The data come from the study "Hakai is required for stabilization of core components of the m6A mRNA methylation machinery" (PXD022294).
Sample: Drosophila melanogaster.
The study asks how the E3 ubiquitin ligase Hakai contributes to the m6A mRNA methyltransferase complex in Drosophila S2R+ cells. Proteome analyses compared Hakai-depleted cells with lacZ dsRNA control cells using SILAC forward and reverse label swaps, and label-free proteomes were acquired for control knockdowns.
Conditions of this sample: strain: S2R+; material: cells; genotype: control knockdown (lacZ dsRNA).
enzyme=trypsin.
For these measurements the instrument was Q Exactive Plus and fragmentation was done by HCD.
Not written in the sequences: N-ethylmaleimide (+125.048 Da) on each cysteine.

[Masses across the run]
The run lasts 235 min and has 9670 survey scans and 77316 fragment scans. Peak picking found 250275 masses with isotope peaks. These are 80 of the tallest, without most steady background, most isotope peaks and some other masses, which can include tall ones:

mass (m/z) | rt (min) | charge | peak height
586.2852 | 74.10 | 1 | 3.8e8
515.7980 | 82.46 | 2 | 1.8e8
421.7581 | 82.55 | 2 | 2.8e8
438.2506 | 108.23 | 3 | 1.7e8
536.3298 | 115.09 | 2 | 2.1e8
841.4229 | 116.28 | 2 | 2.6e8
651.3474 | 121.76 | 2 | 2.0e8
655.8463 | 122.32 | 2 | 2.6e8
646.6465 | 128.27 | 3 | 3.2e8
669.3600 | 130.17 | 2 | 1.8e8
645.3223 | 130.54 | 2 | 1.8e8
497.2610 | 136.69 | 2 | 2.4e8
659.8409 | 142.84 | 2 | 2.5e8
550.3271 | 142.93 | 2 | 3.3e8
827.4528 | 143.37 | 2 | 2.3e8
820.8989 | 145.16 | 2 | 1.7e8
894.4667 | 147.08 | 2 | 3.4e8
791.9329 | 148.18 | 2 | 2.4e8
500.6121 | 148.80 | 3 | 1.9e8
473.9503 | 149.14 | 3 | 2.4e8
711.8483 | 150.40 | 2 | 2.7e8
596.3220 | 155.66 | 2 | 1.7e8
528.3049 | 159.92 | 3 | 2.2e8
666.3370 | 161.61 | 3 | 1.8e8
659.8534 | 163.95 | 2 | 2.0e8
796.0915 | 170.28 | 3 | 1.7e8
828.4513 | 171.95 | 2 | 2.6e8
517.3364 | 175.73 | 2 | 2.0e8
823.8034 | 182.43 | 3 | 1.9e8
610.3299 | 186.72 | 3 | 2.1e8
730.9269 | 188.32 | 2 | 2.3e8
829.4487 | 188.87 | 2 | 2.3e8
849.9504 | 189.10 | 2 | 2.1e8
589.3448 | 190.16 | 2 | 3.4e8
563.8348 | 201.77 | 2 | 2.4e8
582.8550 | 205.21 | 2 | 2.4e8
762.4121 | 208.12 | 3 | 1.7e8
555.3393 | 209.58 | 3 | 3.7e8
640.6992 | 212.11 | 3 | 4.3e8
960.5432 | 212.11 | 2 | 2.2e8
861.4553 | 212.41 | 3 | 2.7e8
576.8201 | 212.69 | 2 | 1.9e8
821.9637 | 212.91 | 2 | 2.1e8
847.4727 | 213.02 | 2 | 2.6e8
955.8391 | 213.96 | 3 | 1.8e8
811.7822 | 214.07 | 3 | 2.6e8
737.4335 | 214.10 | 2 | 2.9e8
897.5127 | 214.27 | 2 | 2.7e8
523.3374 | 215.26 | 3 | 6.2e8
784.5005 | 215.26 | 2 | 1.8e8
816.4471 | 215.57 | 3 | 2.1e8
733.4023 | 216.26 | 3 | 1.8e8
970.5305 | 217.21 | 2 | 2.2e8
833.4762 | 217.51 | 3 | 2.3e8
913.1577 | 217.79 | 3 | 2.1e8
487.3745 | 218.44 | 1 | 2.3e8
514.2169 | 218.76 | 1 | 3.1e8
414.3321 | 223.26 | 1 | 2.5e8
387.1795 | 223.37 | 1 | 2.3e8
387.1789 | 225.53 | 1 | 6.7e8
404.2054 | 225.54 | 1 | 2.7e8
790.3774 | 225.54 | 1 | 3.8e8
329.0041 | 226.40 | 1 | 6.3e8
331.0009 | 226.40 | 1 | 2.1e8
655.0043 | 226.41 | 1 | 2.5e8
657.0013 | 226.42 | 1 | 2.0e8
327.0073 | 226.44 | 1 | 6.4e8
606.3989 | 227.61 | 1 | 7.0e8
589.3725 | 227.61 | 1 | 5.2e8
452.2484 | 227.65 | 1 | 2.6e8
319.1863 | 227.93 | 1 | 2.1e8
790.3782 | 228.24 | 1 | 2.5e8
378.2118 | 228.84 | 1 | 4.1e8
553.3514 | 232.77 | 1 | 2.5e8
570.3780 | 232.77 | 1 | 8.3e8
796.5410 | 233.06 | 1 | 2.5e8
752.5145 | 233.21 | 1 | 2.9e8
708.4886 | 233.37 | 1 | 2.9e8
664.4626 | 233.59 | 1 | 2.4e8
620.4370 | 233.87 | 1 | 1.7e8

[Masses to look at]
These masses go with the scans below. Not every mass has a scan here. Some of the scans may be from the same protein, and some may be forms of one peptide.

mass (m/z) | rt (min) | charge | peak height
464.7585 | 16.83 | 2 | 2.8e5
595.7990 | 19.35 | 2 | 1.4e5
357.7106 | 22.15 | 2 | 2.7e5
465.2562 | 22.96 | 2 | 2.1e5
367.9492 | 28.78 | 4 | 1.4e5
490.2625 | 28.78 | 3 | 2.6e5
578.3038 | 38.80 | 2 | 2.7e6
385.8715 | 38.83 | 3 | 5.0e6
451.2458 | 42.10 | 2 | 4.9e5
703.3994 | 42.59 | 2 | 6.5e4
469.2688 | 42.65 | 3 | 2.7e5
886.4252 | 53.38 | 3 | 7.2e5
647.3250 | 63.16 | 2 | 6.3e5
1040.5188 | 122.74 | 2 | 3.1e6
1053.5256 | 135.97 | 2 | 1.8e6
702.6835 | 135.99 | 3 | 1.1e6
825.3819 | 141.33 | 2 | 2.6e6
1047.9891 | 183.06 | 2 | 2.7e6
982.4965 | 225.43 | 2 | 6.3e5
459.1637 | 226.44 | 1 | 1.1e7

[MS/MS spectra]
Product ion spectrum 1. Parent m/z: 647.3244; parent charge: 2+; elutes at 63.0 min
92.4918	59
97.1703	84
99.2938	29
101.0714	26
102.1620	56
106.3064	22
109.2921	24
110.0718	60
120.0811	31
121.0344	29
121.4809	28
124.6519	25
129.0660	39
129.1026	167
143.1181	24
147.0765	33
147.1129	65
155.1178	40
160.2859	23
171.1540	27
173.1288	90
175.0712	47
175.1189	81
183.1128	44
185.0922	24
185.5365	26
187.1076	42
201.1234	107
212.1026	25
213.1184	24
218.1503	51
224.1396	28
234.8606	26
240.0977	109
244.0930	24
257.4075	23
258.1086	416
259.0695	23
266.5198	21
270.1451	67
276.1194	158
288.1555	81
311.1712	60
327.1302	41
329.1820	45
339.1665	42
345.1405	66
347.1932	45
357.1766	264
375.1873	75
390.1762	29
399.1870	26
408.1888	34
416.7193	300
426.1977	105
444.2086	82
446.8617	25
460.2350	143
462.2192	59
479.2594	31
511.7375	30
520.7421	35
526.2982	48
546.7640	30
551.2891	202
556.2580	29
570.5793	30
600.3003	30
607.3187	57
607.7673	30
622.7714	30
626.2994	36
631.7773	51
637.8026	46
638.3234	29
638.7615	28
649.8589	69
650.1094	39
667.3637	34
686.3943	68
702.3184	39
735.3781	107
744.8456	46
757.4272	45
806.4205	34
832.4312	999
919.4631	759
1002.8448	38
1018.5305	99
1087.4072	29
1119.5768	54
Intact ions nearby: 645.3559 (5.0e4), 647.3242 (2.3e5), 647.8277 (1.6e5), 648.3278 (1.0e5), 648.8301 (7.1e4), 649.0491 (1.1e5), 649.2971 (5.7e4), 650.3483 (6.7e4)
Assignments: y1 +K (147.11), y2 +A (218.15), y4 +NF (479.26), y5 +Q (607.32), y7 +GA (735.38), y8 +P (832.43), y8^2 (416.72), y9 +S (919.46), y9^2 (460.24), y10 +V (1018.53), y11 +T (1119.58), b2 +SS (175.07), b3 +T (276.12), b4 +V (375.19), b5 +S (462.22), y1-H2O (129.10), y2-NH3 (201.12), y11-H2O^2 (551.29), b3-H2O (258.11), b4-H2O (357.18), b5-H2O (444.21), a2 (147.08), a4 (347.19), prec-H2O^2 (638.32), internal GA (129.07), internal SP (185.09), internal VS (187.11), internal STV-H2O (270.15), internal STV (288.16), internal QNF (390.18), imm. Q (101.07), imm. F (120.08)
Putative IDs:
#1 SSTVSPGAQNFAK 0.99

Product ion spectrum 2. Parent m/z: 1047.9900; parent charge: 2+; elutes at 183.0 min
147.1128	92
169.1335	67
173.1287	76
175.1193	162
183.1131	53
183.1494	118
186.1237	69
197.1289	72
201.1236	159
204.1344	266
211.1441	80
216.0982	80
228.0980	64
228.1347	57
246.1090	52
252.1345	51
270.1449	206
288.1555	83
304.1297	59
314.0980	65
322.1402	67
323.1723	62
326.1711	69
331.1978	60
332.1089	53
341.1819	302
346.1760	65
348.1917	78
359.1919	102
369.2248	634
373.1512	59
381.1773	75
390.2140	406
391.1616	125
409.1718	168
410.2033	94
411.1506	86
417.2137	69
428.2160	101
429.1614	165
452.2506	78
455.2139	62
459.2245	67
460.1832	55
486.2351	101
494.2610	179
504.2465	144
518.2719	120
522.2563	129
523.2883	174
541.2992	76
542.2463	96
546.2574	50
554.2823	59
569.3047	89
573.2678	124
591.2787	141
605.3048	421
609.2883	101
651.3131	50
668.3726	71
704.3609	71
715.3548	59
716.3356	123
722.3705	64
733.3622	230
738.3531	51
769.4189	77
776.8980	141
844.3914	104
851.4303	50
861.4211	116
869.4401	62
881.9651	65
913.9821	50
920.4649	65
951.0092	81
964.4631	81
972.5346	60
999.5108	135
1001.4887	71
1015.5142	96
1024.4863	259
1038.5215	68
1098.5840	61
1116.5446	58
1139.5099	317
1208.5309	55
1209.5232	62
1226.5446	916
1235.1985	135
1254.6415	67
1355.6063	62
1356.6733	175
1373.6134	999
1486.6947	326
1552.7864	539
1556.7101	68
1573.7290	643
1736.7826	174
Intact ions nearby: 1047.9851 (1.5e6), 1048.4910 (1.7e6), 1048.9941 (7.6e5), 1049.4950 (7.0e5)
Assignments: y1 +K (147.11), y2 +G (204.13), y3 +W (390.21), y4 +Q (518.27), y5 +S (605.30), y6 +Q (733.36), y7 +Q (861.42), y8 +Y (1024.49), y9 +D (1139.51), y10 +S (1226.54), y11 +F (1373.61), y12 +L (1486.69), y13 +S (1573.73), y14 +Y (1736.78), b2 +LS (201.12), b3 +S (288.16), b4 +A (359.19), b5 +Y (522.26), b6 +S (609.29), b7 +L (722.37), b8 +F (869.44), y2-H2O (186.12), y6-H2O (715.35), y6-NH3 (716.34), y7-NH3 (844.39), y10-H2O (1208.53), y10-NH3 (1209.52), y11-H2O (1355.61), y13-NH3 (1556.71), b2-H2O (183.11), b3-H2O (270.14), b4-H2O (341.18), b5-H2O (504.25), b6-H2O (591.28), b7-H2O (704.36), b8-H2O (851.43), a2 (173.13), a4 (331.20), a5 (494.26), internal QS (216.10), internal SSA-H2O (228.10), internal SSA (246.11), internal SAY-H2O (304.13), internal SAY (322.14), internal SLF (348.19), internal SSAY (409.17)
Putative IDs:
#1 LSSAYSLFSDYQQSQWGK 0.99

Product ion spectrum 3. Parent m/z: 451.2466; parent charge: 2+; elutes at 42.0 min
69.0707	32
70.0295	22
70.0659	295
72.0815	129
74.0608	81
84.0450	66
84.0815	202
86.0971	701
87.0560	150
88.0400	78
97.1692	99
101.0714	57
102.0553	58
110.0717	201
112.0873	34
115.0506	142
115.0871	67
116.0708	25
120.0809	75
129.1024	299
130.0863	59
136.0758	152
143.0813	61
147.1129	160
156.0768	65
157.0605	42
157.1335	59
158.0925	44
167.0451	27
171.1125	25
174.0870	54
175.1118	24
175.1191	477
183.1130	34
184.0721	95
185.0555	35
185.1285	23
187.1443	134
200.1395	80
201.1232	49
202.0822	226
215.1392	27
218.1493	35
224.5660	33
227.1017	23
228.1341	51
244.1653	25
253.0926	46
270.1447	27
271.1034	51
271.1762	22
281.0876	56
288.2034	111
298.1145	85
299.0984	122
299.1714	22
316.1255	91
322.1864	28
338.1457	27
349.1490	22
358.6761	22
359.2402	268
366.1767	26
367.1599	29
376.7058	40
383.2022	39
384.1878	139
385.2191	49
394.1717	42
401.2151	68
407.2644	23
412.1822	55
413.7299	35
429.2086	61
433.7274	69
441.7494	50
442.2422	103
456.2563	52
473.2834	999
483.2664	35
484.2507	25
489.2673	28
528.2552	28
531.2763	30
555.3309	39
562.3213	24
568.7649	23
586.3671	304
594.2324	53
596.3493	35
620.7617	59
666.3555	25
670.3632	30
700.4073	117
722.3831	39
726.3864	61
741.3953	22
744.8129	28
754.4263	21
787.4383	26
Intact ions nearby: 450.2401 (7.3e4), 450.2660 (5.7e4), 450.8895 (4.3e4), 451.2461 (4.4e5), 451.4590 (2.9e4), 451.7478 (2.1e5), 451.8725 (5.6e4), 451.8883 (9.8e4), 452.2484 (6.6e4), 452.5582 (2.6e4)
Assignments: y1 +R (175.12), y2 +I (288.20), y3 +A (359.24), y4 +N (473.28), y5 +I (586.37), y6 +N (700.41), y7 +S (787.44), b2 +GG (115.05), b3 +S (202.08), b4 +N (316.13), b5 +I (429.21), y1-NH3 (158.09), y2-NH3 (271.18), y4-NH3 (456.26), y7-H2O^2 (385.22), y8-H2O^2 (413.73), b3-H2O (184.07), b4-H2O (298.11), b4-NH3 (299.10), b5-NH3 (412.18), a2 (87.06), a3 (174.09), a5 (401.22), prec-H2O^2 (442.24), internal AI-CO (157.13), internal AI (185.13), internal NI-CO (200.14), internal NI (228.13), internal INA (299.17), imm. L/I (86.10), imm. R-NH3 (112.09)
Putative IDs:
#1 GGSNINAIR 0.99

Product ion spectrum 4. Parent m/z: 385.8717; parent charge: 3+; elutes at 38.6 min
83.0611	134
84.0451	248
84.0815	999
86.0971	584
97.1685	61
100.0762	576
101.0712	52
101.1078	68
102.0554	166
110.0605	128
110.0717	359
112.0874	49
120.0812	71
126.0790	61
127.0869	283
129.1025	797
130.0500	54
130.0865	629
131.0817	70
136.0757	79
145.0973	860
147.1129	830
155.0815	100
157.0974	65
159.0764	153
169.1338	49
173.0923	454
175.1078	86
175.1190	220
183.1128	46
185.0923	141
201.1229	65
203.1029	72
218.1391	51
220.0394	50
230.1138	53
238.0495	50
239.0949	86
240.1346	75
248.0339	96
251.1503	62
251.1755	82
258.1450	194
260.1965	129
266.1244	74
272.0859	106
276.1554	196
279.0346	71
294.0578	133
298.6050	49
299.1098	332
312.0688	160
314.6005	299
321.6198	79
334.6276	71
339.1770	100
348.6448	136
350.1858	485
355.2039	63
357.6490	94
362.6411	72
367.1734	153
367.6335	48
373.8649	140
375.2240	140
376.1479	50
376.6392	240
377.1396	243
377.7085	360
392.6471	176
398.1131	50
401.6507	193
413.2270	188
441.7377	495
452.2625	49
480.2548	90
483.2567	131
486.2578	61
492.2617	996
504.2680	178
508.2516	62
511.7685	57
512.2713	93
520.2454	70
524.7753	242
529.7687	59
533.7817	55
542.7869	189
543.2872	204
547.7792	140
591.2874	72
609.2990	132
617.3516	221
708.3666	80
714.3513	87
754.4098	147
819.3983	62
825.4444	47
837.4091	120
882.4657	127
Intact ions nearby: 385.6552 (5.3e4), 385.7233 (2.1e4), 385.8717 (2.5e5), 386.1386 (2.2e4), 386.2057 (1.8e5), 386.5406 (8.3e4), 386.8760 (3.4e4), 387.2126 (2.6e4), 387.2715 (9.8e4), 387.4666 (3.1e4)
Assignments: y1 +K (147.11), y2 +E (276.16), y3 +V (375.22), y4 +E (504.27), y5 +I (617.35), y6 +H (754.41), y6^2 (377.71), y7 +A (825.44), y7^2 (413.23), y8 +G (882.47), y8^2 (441.74), y9^2 +T (492.26), y10^2 +T (542.79), b2 +AT (173.09), y1-H2O (129.10), y1-NH3 (130.09), y2-H2O (258.15), y4-H2O (486.26), y9-H2O^2 (483.26), y10-H2O^2 (533.78), b2-H2O (155.08), a2 (145.10), internal TG-CO (131.08), internal TG (159.08), internal TT-CO (175.11), internal TT-H2O (185.09), internal TT (203.10), internal TGA (230.11), internal HI (251.15), internal GAH (266.12), internal TGAH (367.17), imm. E-H2O (84.05), imm. K-NH3 (84.08), imm. L/I (86.10), imm. K (101.11), imm. E (102.06), imm. H (110.07), y10^2 13C (543.29)
Putative IDs:
#1 ATTGAHIEVEK 0.99

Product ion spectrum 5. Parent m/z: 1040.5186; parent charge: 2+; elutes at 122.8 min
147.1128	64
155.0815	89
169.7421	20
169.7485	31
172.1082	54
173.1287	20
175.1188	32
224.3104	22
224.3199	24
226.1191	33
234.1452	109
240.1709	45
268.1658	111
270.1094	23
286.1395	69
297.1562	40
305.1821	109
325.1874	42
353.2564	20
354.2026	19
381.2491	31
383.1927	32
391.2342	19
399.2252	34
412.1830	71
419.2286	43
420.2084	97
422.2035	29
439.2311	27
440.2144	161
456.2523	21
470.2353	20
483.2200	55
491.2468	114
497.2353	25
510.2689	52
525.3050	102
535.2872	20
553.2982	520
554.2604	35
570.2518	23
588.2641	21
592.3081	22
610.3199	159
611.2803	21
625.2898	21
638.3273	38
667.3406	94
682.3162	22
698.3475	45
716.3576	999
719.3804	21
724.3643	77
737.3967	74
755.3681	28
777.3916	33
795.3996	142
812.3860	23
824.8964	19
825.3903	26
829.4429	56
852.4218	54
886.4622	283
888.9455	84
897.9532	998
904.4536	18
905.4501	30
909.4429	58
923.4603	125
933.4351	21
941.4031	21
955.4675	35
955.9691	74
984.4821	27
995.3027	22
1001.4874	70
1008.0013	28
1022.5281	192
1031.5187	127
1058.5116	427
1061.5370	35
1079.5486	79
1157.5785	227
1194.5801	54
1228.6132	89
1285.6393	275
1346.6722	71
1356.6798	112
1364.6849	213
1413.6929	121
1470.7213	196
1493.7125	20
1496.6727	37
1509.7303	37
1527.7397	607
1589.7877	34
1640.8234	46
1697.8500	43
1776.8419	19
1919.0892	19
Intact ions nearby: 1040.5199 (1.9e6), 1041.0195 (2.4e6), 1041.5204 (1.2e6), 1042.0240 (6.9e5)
Assignments: y1 +K (147.11), y2 +S (234.15), y3 +A (305.18), y4 +D (420.21), y5 +A (491.25), y7 +PQ (716.36), y8 +L (829.44), y9 +G (886.46), y10 +D (1001.49), y11 +G (1058.51), y12 +V (1157.58), y13 +A (1228.61), y14 +G (1285.64), y15 +A (1356.68), y16 +G (1413.69), y17 +G (1470.72), y18 +G (1527.74), y19 +I (1640.82), y20 +G (1697.85), y21^2 +P (897.95), y22^2 +D (955.47), b3 +LGD (286.14), b4 +P (383.19), b5 +G (440.21), b6 +I (553.30), b7 +G (610.32), b8 +G (667.34), b9 +G (724.36), b10 +A (795.40), b11 +G (852.42), b12 +A (923.46), b13 +V (1022.53), b14 +G (1079.55), b15 +D (1194.58), b17 +GL (1364.68), b19 +PQ (1589.79), y7-H2O (698.35), y18-H2O (1509.73), y18-H2O^2 (755.37), y21-H2O^2 (888.95), b5-H2O (422.20), b6-H2O (535.29), b7-H2O (592.31), b10-H2O (777.39), b12-H2O (905.45), b14-H2O (1061.54), b17-H2O (1346.67), a6 (525.31), prec-H2O^2 (1031.52), internal PG (155.08), internal PQ (226.12), internal PGI (268.17), internal GDP (270.11), internal PQA (297.16), internal PGIG (325.19), internal PQAD (412.18), internal PGIGGG (439.23), internal PQADA (483.22), internal PQADAS (570.25), y22^2 13C (955.97)
Putative IDs:
#1 LGDPGIGGGAGAVGDGLPQADASK 0.99

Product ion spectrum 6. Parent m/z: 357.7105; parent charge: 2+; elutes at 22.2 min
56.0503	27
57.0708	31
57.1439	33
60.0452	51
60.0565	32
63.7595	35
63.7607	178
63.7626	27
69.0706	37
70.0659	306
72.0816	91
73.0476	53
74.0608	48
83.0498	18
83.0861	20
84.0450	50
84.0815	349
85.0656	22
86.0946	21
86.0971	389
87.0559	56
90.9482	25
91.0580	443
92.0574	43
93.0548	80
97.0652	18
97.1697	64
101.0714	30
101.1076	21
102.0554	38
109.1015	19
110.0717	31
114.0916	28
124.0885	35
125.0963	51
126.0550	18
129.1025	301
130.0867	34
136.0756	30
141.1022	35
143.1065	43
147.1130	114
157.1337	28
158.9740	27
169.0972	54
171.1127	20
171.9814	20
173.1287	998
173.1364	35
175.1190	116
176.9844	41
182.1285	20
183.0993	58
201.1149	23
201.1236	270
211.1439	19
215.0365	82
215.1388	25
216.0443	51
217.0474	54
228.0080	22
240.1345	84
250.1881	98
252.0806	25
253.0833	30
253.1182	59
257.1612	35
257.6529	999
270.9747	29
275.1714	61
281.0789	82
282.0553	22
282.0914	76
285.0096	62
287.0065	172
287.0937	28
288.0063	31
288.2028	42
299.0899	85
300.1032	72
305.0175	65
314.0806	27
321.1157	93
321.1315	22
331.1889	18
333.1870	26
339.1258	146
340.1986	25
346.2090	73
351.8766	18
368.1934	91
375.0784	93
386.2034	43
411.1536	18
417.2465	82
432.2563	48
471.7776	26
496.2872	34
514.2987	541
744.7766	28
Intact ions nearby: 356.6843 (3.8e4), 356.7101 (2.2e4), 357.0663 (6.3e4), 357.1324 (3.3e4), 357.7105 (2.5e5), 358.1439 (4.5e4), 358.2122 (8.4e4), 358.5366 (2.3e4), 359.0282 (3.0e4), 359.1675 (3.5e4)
Assignments: y1 +K (147.11), y2 +Q (275.17), y3 +A (346.21), y4 +A (417.25), y5 +P (514.30), y5^2 (257.65), b2 +SL (201.12), y1-H2O (129.10), y1-NH3 (130.09), y2-H2O (257.16), a1 (60.05), a2 (173.13), internal PA-CO (141.10), internal PA (169.10), internal LP (211.14), internal PAA (240.13), internal PAAQ (368.19), imm. P (70.07), imm. Q-NH3 (84.05), imm. K-NH3 (84.08), imm. L/I (86.10), imm. Q (101.07), imm. K (101.11)
Putative IDs:
#1 SLPAAQK 0.80

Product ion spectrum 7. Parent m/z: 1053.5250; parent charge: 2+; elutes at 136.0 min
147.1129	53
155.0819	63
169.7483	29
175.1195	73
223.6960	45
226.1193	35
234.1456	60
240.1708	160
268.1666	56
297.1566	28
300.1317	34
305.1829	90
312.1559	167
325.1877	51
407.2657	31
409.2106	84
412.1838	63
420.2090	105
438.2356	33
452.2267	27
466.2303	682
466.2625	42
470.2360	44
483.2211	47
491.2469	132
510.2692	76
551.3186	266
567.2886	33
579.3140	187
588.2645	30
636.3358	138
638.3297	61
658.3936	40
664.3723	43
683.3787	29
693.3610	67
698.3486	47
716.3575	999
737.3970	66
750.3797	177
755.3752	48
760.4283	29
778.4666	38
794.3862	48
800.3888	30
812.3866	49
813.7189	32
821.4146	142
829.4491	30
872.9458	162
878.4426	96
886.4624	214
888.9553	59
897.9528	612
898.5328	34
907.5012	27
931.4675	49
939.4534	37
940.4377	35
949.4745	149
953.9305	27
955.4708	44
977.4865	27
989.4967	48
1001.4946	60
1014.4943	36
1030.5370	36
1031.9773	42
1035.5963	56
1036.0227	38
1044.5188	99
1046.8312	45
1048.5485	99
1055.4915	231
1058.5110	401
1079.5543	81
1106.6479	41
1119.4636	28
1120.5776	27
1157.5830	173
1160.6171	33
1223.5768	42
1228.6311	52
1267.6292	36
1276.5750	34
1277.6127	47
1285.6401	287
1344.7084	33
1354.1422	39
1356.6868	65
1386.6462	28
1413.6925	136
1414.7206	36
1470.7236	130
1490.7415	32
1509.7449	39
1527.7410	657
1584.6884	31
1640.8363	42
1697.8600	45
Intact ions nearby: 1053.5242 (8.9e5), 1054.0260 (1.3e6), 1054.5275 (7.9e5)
Against scan 5, the neutral mass is about 26.01 Da heavier. The peaks in common include that scan's y15, y16, y17, y18, y19, y20, y21^2 and y22^2. Moved by the same mass: that scan's b3 to 312.16, b4 to 409.21, b5 to 466.23, b6 to 579.31, b7 to 636.34.
Assignments: y1 +K (147.11), y2 +S (234.15), y3 +A (305.18), y4 +D (420.21), y5 +A (491.25), y7 +PQ (716.36), y8 +L (829.45), y9 +G (886.46), y10 +D (1001.49), y11 +G (1058.51), y12 +V (1157.58), y13 +A (1228.63), y14 +G (1285.64), y15 +A (1356.69), y16 +G (1413.69), y17 +G (1470.72), y18 +G (1527.74), y19 +I (1640.84), y20 +G (1697.86), y21^2 +P (897.95), y22^2 +D (955.47), b3 +(+26)-LGD (312.16), b4 +P (409.21), b5 +G (466.23), b6 +I (579.31), b7 +G (636.34), b8 +G (693.36), b9 +G (750.38), b10 +A (821.41), b11 +G (878.44), b12 +A (949.47), b13 +V (1048.55), b16 +GDG (1277.61), y7-H2O (698.35), y14-H2O (1267.63), y18-H2O (1509.74), y18-H2O^2 (755.38), y21-H2O^2 (888.96), b12-H2O (931.47), b13-H2O (1030.54), a5 (438.24), a6 (551.32), prec-H2O^2 (1044.52), internal PG (155.08), internal PQ (226.12), internal PGI (268.17), internal PQA (297.16), internal PGIG (325.19), internal PQAD (412.18), internal PQADA (483.22)
Putative IDs:
#1 (+26)-LGDPGIGGGAGAVGDGLPQADASK 0.90

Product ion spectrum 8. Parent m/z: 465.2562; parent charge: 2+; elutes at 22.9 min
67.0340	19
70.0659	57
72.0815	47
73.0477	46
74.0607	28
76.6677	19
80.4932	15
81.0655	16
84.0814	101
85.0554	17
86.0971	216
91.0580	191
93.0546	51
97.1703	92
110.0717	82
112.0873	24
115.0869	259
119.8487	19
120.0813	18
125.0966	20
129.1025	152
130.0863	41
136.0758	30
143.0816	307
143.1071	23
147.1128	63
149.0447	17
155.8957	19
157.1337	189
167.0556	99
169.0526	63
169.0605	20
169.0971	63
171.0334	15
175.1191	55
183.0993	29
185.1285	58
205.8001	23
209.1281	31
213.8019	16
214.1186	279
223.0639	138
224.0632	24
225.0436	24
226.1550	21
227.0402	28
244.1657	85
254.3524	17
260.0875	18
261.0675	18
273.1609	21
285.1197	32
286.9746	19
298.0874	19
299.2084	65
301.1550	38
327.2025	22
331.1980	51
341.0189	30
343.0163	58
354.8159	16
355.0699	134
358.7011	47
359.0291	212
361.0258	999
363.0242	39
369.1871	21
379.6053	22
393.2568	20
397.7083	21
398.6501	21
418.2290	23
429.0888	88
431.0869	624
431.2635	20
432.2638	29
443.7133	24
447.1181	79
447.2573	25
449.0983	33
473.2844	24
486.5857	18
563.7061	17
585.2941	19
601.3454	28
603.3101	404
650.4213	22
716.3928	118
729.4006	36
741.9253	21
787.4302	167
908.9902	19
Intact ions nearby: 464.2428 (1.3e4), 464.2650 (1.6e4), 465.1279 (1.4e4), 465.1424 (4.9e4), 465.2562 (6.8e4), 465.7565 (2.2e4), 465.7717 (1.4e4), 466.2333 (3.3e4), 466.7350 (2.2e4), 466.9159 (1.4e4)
Assignments: y1 +K (147.11), y2 +P (244.17), y3 +S (331.20), y4 +S (418.23), y6 +GQ (603.31), y7 +I (716.39), y7^2 (358.70), y8 +A (787.43), b2 +AA (143.08), b3 +A (214.12), b4 +I (327.20), y1-H2O (129.10), y1-NH3 (130.09), y2-H2O (226.16), y6-H2O (585.29), a2 (115.09), a4 (299.21), imm. P (70.07), imm. K-NH3 (84.08), imm. L/I (86.10)
Putative IDs:
#1 AAAIGQSSPK 0.99

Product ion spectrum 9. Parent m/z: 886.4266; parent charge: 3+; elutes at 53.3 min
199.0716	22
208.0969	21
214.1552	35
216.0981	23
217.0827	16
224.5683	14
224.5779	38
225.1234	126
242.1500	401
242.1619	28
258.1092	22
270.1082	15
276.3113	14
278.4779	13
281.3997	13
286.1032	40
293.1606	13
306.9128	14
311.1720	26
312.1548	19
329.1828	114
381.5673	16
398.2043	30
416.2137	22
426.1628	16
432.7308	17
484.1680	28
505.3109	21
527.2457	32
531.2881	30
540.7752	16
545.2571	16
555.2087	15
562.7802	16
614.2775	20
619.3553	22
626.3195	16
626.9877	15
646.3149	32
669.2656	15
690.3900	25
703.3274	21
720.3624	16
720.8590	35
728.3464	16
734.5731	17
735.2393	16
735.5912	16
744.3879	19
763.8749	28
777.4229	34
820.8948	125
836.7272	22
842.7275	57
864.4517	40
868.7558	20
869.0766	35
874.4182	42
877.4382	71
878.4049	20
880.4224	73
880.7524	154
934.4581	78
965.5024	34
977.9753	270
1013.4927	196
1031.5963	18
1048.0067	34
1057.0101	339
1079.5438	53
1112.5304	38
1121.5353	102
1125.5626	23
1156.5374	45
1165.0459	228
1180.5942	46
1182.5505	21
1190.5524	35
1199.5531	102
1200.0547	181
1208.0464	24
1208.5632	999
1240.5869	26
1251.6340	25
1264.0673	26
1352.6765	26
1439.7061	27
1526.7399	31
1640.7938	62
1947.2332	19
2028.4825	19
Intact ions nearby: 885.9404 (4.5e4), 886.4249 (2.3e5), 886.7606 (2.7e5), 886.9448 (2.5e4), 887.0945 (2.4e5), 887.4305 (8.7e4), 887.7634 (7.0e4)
Assignments: y4 (505.31), y5 +N (619.36), y6 +A (690.39), y7 +S (777.42), y8 +S (864.45), y8^2 (432.73), y9 +T (965.50), y10 +N (1079.54), y11 +T (1180.59), y12 +A (1251.63), y12^2 (626.32), y13 +T (1352.68), y14 +S (1439.71), y14^2 (720.36), y15 +S (1526.74), y15^2 (763.87), y16 +N (1640.79), y16^2 (820.89), y17^2 +I (877.44), y18^2 +N (934.46), y19^2 +S (977.98), y20^2 +A (1013.49), y21^2 +S (1057.01), y22^2 +E (1121.54), y23^2 +S (1165.05), y24^2 +S (1208.56), b2 +LQ (242.15), b3 +S (329.18), b4 +S (416.21), b5 +E (545.26), b7 +SA (703.33), y21-H2O^2 (1048.01), y22-H2O^2 (1112.53), y23-NH3^2 (1156.54), y24-H2O^2 (1199.55), y24-NH3^2 (1200.05), b2-NH3 (225.12), b3-H2O (311.17), b3-NH3 (312.15), b4-H2O (398.20), b5-H2O (527.25), b6-H2O (614.28), a2 (214.16), prec-H2O^3 (880.42), prec-NH3^3 (880.75), internal SE-H2O (199.07), internal QS (216.10), internal SE (217.08)
Putative IDs:
#1 LQSSESASNINSSTATNTSSANTTRK 0.99

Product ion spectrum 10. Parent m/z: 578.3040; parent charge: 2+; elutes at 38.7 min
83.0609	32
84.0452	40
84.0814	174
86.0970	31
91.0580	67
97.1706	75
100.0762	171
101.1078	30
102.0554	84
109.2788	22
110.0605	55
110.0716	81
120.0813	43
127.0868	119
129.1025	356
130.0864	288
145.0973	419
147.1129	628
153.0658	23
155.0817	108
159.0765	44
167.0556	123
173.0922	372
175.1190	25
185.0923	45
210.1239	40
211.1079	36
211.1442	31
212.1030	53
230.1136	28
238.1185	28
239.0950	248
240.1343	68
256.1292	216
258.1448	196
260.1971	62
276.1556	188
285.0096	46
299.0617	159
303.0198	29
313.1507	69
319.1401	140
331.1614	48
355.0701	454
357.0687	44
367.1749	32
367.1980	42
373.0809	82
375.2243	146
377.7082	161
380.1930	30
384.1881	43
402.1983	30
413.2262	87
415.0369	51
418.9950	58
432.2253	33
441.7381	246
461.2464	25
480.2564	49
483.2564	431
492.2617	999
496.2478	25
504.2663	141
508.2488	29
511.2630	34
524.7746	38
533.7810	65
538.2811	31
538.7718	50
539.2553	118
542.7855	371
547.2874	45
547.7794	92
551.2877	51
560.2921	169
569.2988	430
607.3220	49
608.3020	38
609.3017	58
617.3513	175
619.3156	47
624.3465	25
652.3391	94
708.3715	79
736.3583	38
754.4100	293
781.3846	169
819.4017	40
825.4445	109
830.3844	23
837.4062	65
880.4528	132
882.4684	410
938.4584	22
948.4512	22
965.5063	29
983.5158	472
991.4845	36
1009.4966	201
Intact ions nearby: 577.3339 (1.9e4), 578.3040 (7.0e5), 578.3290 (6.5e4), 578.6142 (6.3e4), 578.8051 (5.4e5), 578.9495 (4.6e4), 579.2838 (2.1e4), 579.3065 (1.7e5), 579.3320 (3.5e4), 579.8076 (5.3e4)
Same neutral mass as scan 4, at another charge and at about the same time. The peaks in common include that scan's y6, y6^2, y7, y7^2, y8, y8^2, y9^2 and y10^2.
Assignments: y1 +K (147.11), y2 +E (276.16), y3 +V (375.22), y4 +E (504.27), y5 +I (617.35), y6 +H (754.41), y6^2 (377.71), y7 +A (825.44), y7^2 (413.23), y8 +G (882.47), y8^2 (441.74), y9 +T (983.52), y9^2 (492.26), y10^2 +T (542.79), b2 +AT (173.09), b4 +TG (331.16), b5 +A (402.20), b6 +H (539.26), b7 +I (652.34), b8 +E (781.38), b9 +V (880.45), b10 +E (1009.50), y1-H2O (129.10), y1-NH3 (130.09), y2-H2O (258.14), y9-H2O (965.51), y9-H2O^2 (483.26), y10-H2O^2 (533.78), b2-H2O (155.08), b3-H2O (256.13), b4-H2O (313.15), b5-H2O (384.19), b10-H2O (991.48), b10-H2O^2 (496.25), a2 (145.10), a6 (511.26), a7 (624.35), prec-H2O^2 (569.30), internal TG (159.08), internal TGA-H2O (212.10), internal TGA (230.11), internal TGAH (367.17), internal HIE (380.19), imm. E-H2O (84.05), imm. K-NH3 (84.08), imm. L/I (86.10), imm. K (101.11), imm. E (102.06), imm. H (110.07)
Putative IDs:
#1 ATTGAHIEVEK 0.99

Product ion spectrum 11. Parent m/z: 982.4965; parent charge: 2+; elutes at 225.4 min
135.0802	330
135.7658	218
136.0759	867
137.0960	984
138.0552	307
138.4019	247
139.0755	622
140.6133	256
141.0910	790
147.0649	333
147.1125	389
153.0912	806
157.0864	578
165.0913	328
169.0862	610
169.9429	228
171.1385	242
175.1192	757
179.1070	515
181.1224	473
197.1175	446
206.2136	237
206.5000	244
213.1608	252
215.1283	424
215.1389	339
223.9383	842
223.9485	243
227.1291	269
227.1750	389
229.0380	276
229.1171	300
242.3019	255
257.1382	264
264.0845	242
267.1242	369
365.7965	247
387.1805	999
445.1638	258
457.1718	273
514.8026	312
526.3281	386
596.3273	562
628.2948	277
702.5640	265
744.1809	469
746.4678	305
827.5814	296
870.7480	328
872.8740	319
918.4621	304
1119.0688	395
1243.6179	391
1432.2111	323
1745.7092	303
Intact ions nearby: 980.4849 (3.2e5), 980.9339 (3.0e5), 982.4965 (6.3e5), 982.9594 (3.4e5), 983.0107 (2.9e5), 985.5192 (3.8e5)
Assignments: none made
Putative IDs: no confident match

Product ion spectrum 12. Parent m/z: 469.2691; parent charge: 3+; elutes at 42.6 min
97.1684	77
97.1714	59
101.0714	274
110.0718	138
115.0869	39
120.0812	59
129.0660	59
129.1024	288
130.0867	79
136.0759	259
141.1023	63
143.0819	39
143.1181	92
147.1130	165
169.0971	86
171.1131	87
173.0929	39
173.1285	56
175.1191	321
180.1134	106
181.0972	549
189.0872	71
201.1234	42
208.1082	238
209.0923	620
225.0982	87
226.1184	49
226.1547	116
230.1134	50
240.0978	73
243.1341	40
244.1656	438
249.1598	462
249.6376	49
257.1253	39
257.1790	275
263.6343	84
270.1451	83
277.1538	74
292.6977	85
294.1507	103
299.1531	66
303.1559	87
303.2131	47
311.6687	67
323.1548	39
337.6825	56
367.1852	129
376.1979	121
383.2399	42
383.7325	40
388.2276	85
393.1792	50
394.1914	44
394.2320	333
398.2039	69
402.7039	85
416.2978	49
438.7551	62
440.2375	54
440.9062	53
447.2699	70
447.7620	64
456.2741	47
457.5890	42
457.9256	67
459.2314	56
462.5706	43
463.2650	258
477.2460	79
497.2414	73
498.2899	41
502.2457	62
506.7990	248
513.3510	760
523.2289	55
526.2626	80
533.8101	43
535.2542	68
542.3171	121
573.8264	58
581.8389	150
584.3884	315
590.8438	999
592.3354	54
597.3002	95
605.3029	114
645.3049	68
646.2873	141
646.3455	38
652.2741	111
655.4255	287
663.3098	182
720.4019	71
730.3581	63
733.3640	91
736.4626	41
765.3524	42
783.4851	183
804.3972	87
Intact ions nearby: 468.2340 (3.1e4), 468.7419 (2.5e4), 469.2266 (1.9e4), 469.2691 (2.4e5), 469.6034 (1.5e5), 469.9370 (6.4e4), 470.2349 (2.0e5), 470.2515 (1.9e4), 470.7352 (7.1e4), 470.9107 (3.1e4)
Assignments: y1 +R (175.12), y2 +K (303.21), y3 +L (416.30), y4 +P (513.35), y4^2 (257.18), y5 +A (584.39), y5^2 (292.70), y6 +A (655.43), y7 +Q (783.49), y8^2 +Q (456.27), y9^2 +T (506.80), y10^2 +A (542.32), y11^2 +P (590.84), y11^3 (394.23), b2 +QP (226.12), y7-NH3^2 (383.73), y8-NH3^2 (447.76), y9-NH3^2 (498.29), y11-H2O^2 (581.84), b2-H2O (208.11), b2-NH3 (209.09), b4-H2O (376.20), b5-H2O (477.25), b6-H2O (605.30), b7-H2O (733.36), b8-H2O (804.40), a1 (101.07), prec-H2O^3 (463.27), internal AA-CO (115.09), internal PA-CO (141.10), internal AA (143.08), internal PA (169.10), internal AT (173.09), internal TQ (230.11), internal QQ (257.13), internal PAT (270.15), internal PATQ (398.20), internal PATQQ (526.26), internal PATQQA (597.30)
Putative IDs:
#1 QPPATQQAAPLKR 0.99

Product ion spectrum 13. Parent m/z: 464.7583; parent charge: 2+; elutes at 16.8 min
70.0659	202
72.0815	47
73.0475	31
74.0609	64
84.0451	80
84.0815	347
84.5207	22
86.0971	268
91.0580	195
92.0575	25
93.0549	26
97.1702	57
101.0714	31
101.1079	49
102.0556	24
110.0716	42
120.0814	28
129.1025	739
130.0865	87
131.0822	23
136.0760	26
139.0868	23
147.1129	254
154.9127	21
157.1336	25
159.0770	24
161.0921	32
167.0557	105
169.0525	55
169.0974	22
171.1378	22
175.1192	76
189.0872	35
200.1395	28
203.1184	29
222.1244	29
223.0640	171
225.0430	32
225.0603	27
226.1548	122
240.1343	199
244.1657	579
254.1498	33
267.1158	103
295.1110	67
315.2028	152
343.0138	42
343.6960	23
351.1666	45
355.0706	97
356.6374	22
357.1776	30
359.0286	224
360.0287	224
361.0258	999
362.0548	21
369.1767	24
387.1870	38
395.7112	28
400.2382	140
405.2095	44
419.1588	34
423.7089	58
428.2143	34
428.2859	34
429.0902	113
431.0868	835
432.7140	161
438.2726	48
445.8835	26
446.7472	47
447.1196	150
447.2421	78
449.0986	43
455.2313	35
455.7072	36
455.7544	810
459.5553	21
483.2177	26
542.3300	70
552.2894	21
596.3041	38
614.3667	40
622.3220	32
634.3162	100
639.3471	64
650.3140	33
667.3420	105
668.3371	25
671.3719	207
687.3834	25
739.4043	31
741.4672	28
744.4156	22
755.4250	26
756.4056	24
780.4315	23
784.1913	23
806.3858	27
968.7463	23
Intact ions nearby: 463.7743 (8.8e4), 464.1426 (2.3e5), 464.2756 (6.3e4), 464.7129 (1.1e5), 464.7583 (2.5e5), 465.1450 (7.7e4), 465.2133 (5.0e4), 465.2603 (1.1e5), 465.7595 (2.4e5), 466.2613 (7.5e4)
Assignments: y1 +K (147.11), y2 +P (244.17), y3 +A (315.20), y4 +L (428.29), y5 +N (542.33), y6 +E (671.37), y7^2 +K (400.24), b3 +EKE (387.19), y1-H2O (129.10), y1-NH3 (130.09), y2-H2O (226.15), b2-H2O (240.13), b3-H2O (369.18), b4-H2O (483.22), b5-H2O (596.30), b6-H2O (667.34), a1 (102.06), prec-H2O^2 (455.75), internal ENL (357.18), internal ENLA (428.21), imm. P (70.07), imm. E-H2O (84.05), imm. K-NH3 (84.08), imm. L/I (86.10), imm. K (101.11)
Putative IDs:
#1 EKENLAPK 0.99

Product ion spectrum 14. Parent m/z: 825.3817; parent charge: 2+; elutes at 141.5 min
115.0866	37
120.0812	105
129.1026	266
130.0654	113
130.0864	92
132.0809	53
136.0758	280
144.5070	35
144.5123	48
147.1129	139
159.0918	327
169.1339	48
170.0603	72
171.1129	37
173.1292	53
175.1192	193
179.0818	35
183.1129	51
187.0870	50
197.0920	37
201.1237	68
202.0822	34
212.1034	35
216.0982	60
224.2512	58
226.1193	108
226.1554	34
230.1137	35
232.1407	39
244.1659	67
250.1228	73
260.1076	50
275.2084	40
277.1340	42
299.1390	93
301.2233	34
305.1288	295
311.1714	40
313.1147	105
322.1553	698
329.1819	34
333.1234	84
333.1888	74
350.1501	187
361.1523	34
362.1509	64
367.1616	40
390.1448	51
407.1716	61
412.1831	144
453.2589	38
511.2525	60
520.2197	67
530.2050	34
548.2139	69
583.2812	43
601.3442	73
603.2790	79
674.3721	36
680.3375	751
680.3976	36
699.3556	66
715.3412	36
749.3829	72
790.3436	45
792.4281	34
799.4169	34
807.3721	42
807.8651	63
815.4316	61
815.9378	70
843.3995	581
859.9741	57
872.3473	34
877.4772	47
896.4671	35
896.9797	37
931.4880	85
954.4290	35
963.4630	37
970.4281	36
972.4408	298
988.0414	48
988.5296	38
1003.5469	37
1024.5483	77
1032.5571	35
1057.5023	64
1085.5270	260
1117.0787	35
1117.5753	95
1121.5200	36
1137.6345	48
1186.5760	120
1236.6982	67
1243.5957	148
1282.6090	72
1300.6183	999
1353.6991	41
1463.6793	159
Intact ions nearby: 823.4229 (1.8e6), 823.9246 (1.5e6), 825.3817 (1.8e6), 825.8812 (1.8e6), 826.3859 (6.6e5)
Assignments: y1 +R (175.12), y2 +G (232.14), y3 +T (333.19), y5 +SY (583.28), y6 +P (680.34), y7 +Y (843.40), y8 +E (972.44), y9 +L (1085.53), y10 +T (1186.58), y11 +G (1243.60), y12 +G (1300.62), y13 +Y (1463.68), b2 +WY (350.15), b3 +G (407.17), b7 (807.37), b8 +Y (970.43), y8-H2O (954.43), y12-H2O (1282.61), a2 (322.16), internal GGT (216.10), internal GGTL (329.18), imm. Y (136.08), imm. W (159.09)
Putative IDs:
#1 WYGGTLEYPSYTGR 0.99

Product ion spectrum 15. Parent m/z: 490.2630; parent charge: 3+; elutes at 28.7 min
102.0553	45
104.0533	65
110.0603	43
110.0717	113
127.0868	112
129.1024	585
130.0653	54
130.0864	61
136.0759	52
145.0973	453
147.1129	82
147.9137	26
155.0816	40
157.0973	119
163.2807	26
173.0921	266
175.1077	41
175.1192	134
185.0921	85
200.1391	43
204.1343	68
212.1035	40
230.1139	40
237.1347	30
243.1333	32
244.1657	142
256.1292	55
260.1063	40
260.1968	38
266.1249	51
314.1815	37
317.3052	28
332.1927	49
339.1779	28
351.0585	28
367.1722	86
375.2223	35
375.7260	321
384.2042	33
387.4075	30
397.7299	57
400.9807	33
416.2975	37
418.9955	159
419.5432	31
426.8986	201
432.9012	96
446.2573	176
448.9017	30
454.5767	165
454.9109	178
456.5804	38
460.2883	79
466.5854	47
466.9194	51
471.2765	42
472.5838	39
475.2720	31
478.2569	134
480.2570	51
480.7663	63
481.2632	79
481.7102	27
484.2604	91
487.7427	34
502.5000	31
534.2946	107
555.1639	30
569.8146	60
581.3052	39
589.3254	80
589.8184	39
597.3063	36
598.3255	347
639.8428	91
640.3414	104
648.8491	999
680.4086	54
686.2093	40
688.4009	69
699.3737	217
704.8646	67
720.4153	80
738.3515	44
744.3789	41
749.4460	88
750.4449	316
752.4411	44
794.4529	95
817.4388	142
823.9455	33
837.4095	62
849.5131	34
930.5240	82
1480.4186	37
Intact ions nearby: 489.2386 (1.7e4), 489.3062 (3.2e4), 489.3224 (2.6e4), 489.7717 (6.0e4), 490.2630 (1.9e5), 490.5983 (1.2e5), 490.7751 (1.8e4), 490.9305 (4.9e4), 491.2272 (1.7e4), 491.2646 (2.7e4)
Compared with scan 10, this peptide measures about 313.17 Da heavier. Shared peaks include that scan's b2 and y1. Moved by the same mass, divided by the ion's charge: scan 10's y2 to 589.33 (y5 here), y3 to 688.40 (y6 here), y4 to 817.44 (y7 here), y5 to 930.52 (y8 here), y6^2 to 534.29 (y9^2 here).
Assignments: y1 +K (147.11), y2 +G (204.13), y3 +Q (332.19), y4 +K (460.29), y5 +E (589.33), y6 +V (688.40), y7 +E (817.44), y8 +I (930.52), y9^2 +H (534.29), y10^2 +A (569.81), y11^2 +G (598.33), y12^2 +T (648.85), y12^3 (432.90), y13^2 +T (699.37), y13^3 (466.59), b2 +AT (173.09), y1-H2O (129.10), y1-NH3 (130.09), y3-H2O (314.18), y12-H2O^2 (639.84), y12-NH3^2 (640.34), b2-H2O (155.08), b3-H2O (256.13), a2 (145.10), prec-H2O^3 (484.26), internal TGA-H2O (212.10), internal TGA (230.11), internal IE (243.13), internal GAH (266.12), internal TGAH (367.17), imm. E (102.06), imm. H (110.07), y13^3 13C (466.92)
Putative IDs:
#1 ATTGAHIEVEKQGK 0.99

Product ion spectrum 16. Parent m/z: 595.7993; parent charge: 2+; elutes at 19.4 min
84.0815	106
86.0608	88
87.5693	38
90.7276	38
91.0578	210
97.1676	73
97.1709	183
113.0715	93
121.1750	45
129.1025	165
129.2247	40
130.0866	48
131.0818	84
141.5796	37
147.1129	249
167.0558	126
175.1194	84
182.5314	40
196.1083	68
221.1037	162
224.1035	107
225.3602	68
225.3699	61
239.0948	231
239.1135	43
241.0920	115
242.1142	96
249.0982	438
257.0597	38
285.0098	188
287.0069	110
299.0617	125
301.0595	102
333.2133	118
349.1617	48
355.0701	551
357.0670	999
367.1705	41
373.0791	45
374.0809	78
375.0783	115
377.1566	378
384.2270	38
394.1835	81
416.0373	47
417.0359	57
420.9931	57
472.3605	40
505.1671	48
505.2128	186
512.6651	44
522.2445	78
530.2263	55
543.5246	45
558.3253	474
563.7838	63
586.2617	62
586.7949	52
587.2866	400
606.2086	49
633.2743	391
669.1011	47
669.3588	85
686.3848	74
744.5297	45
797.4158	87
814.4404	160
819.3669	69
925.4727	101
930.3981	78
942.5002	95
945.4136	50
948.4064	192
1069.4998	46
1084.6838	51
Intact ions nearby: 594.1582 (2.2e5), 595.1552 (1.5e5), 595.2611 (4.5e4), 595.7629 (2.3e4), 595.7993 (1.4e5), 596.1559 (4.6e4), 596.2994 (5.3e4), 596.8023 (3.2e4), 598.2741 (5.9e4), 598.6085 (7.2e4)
Assignments: y1 +K (147.11), y3 +SV (333.21), y5 +PQ (558.33), y6 +Q (686.38), y7 +Q (814.44), y8 +Q (942.50), b2 +(pyro)-QH (249.10), b3 +Q (377.16), b4 +Q (505.21), b5 +Q (633.27), b8 +PQS (945.41), y1-H2O (129.10), y1-NH3 (130.09), y6-NH3 (669.36), y7-NH3 (797.42), y8-NH3 (925.47), a2 (221.10), a3 (349.16), prec-H2O^2 (586.79), prec-NH3^2 (587.29), internal HQQ (394.18), internal HQQQ (522.24), imm. K-NH3 (84.08)
Putative IDs:
#1 (pyro)-QHQQQPQSVK 0.99

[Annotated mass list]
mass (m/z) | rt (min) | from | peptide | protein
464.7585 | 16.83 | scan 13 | EKENLAPK | mask
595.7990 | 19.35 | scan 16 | (pyro)-QHQQQPQSVK | mask
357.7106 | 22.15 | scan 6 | SLPAAQK (uncertain) | mask, if the peptide is right
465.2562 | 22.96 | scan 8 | AAAIGQSSPK | mask
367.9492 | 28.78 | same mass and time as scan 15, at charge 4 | ATTGAHIEVEKQGK | mask
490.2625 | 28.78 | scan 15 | ATTGAHIEVEKQGK | mask
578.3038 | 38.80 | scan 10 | ATTGAHIEVEK | mask
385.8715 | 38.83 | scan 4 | ATTGAHIEVEK | mask
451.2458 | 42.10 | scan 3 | GGSNINAIR | mask
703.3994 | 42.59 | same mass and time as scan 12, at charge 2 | QPPATQQAAPLKR | mask
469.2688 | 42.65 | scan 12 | QPPATQQAAPLKR | mask
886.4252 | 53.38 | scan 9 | LQSSESASNINSSTATNTSSANTTRK | mask
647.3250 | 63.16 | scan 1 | SSTVSPGAQNFAK | mask
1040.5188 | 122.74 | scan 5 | LGDPGIGGGAGAVGDGLPQADASK | mask
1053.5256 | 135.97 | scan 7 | (+26)-LGDPGIGGGAGAVGDGLPQADASK | mask
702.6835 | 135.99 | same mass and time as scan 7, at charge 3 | (+26)-LGDPGIGGGAGAVGDGLPQADASK | mask
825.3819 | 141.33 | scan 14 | WYGGTLEYPSYTGR | mask
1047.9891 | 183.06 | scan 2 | LSSAYSLFSDYQQSQWGK | mask
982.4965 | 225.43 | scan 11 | unlabelled | -
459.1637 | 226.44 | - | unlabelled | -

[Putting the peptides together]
- Scans 1, 2, 3, 4, 5, 7, 8, 9, 10, 12, 13, 14, 15 and 16: 12 peptides of Ankyrin repeat and KH domain-containing protein mask (mask, Q9VCA8). These scans cover residues 2856-2868, 2896-2903, 2919-2944, 3055-3077, 3183-3192, 3271-3293, 3491-3532 and 3790-3803 of its 4001 residues. Scan 6 may belong here too.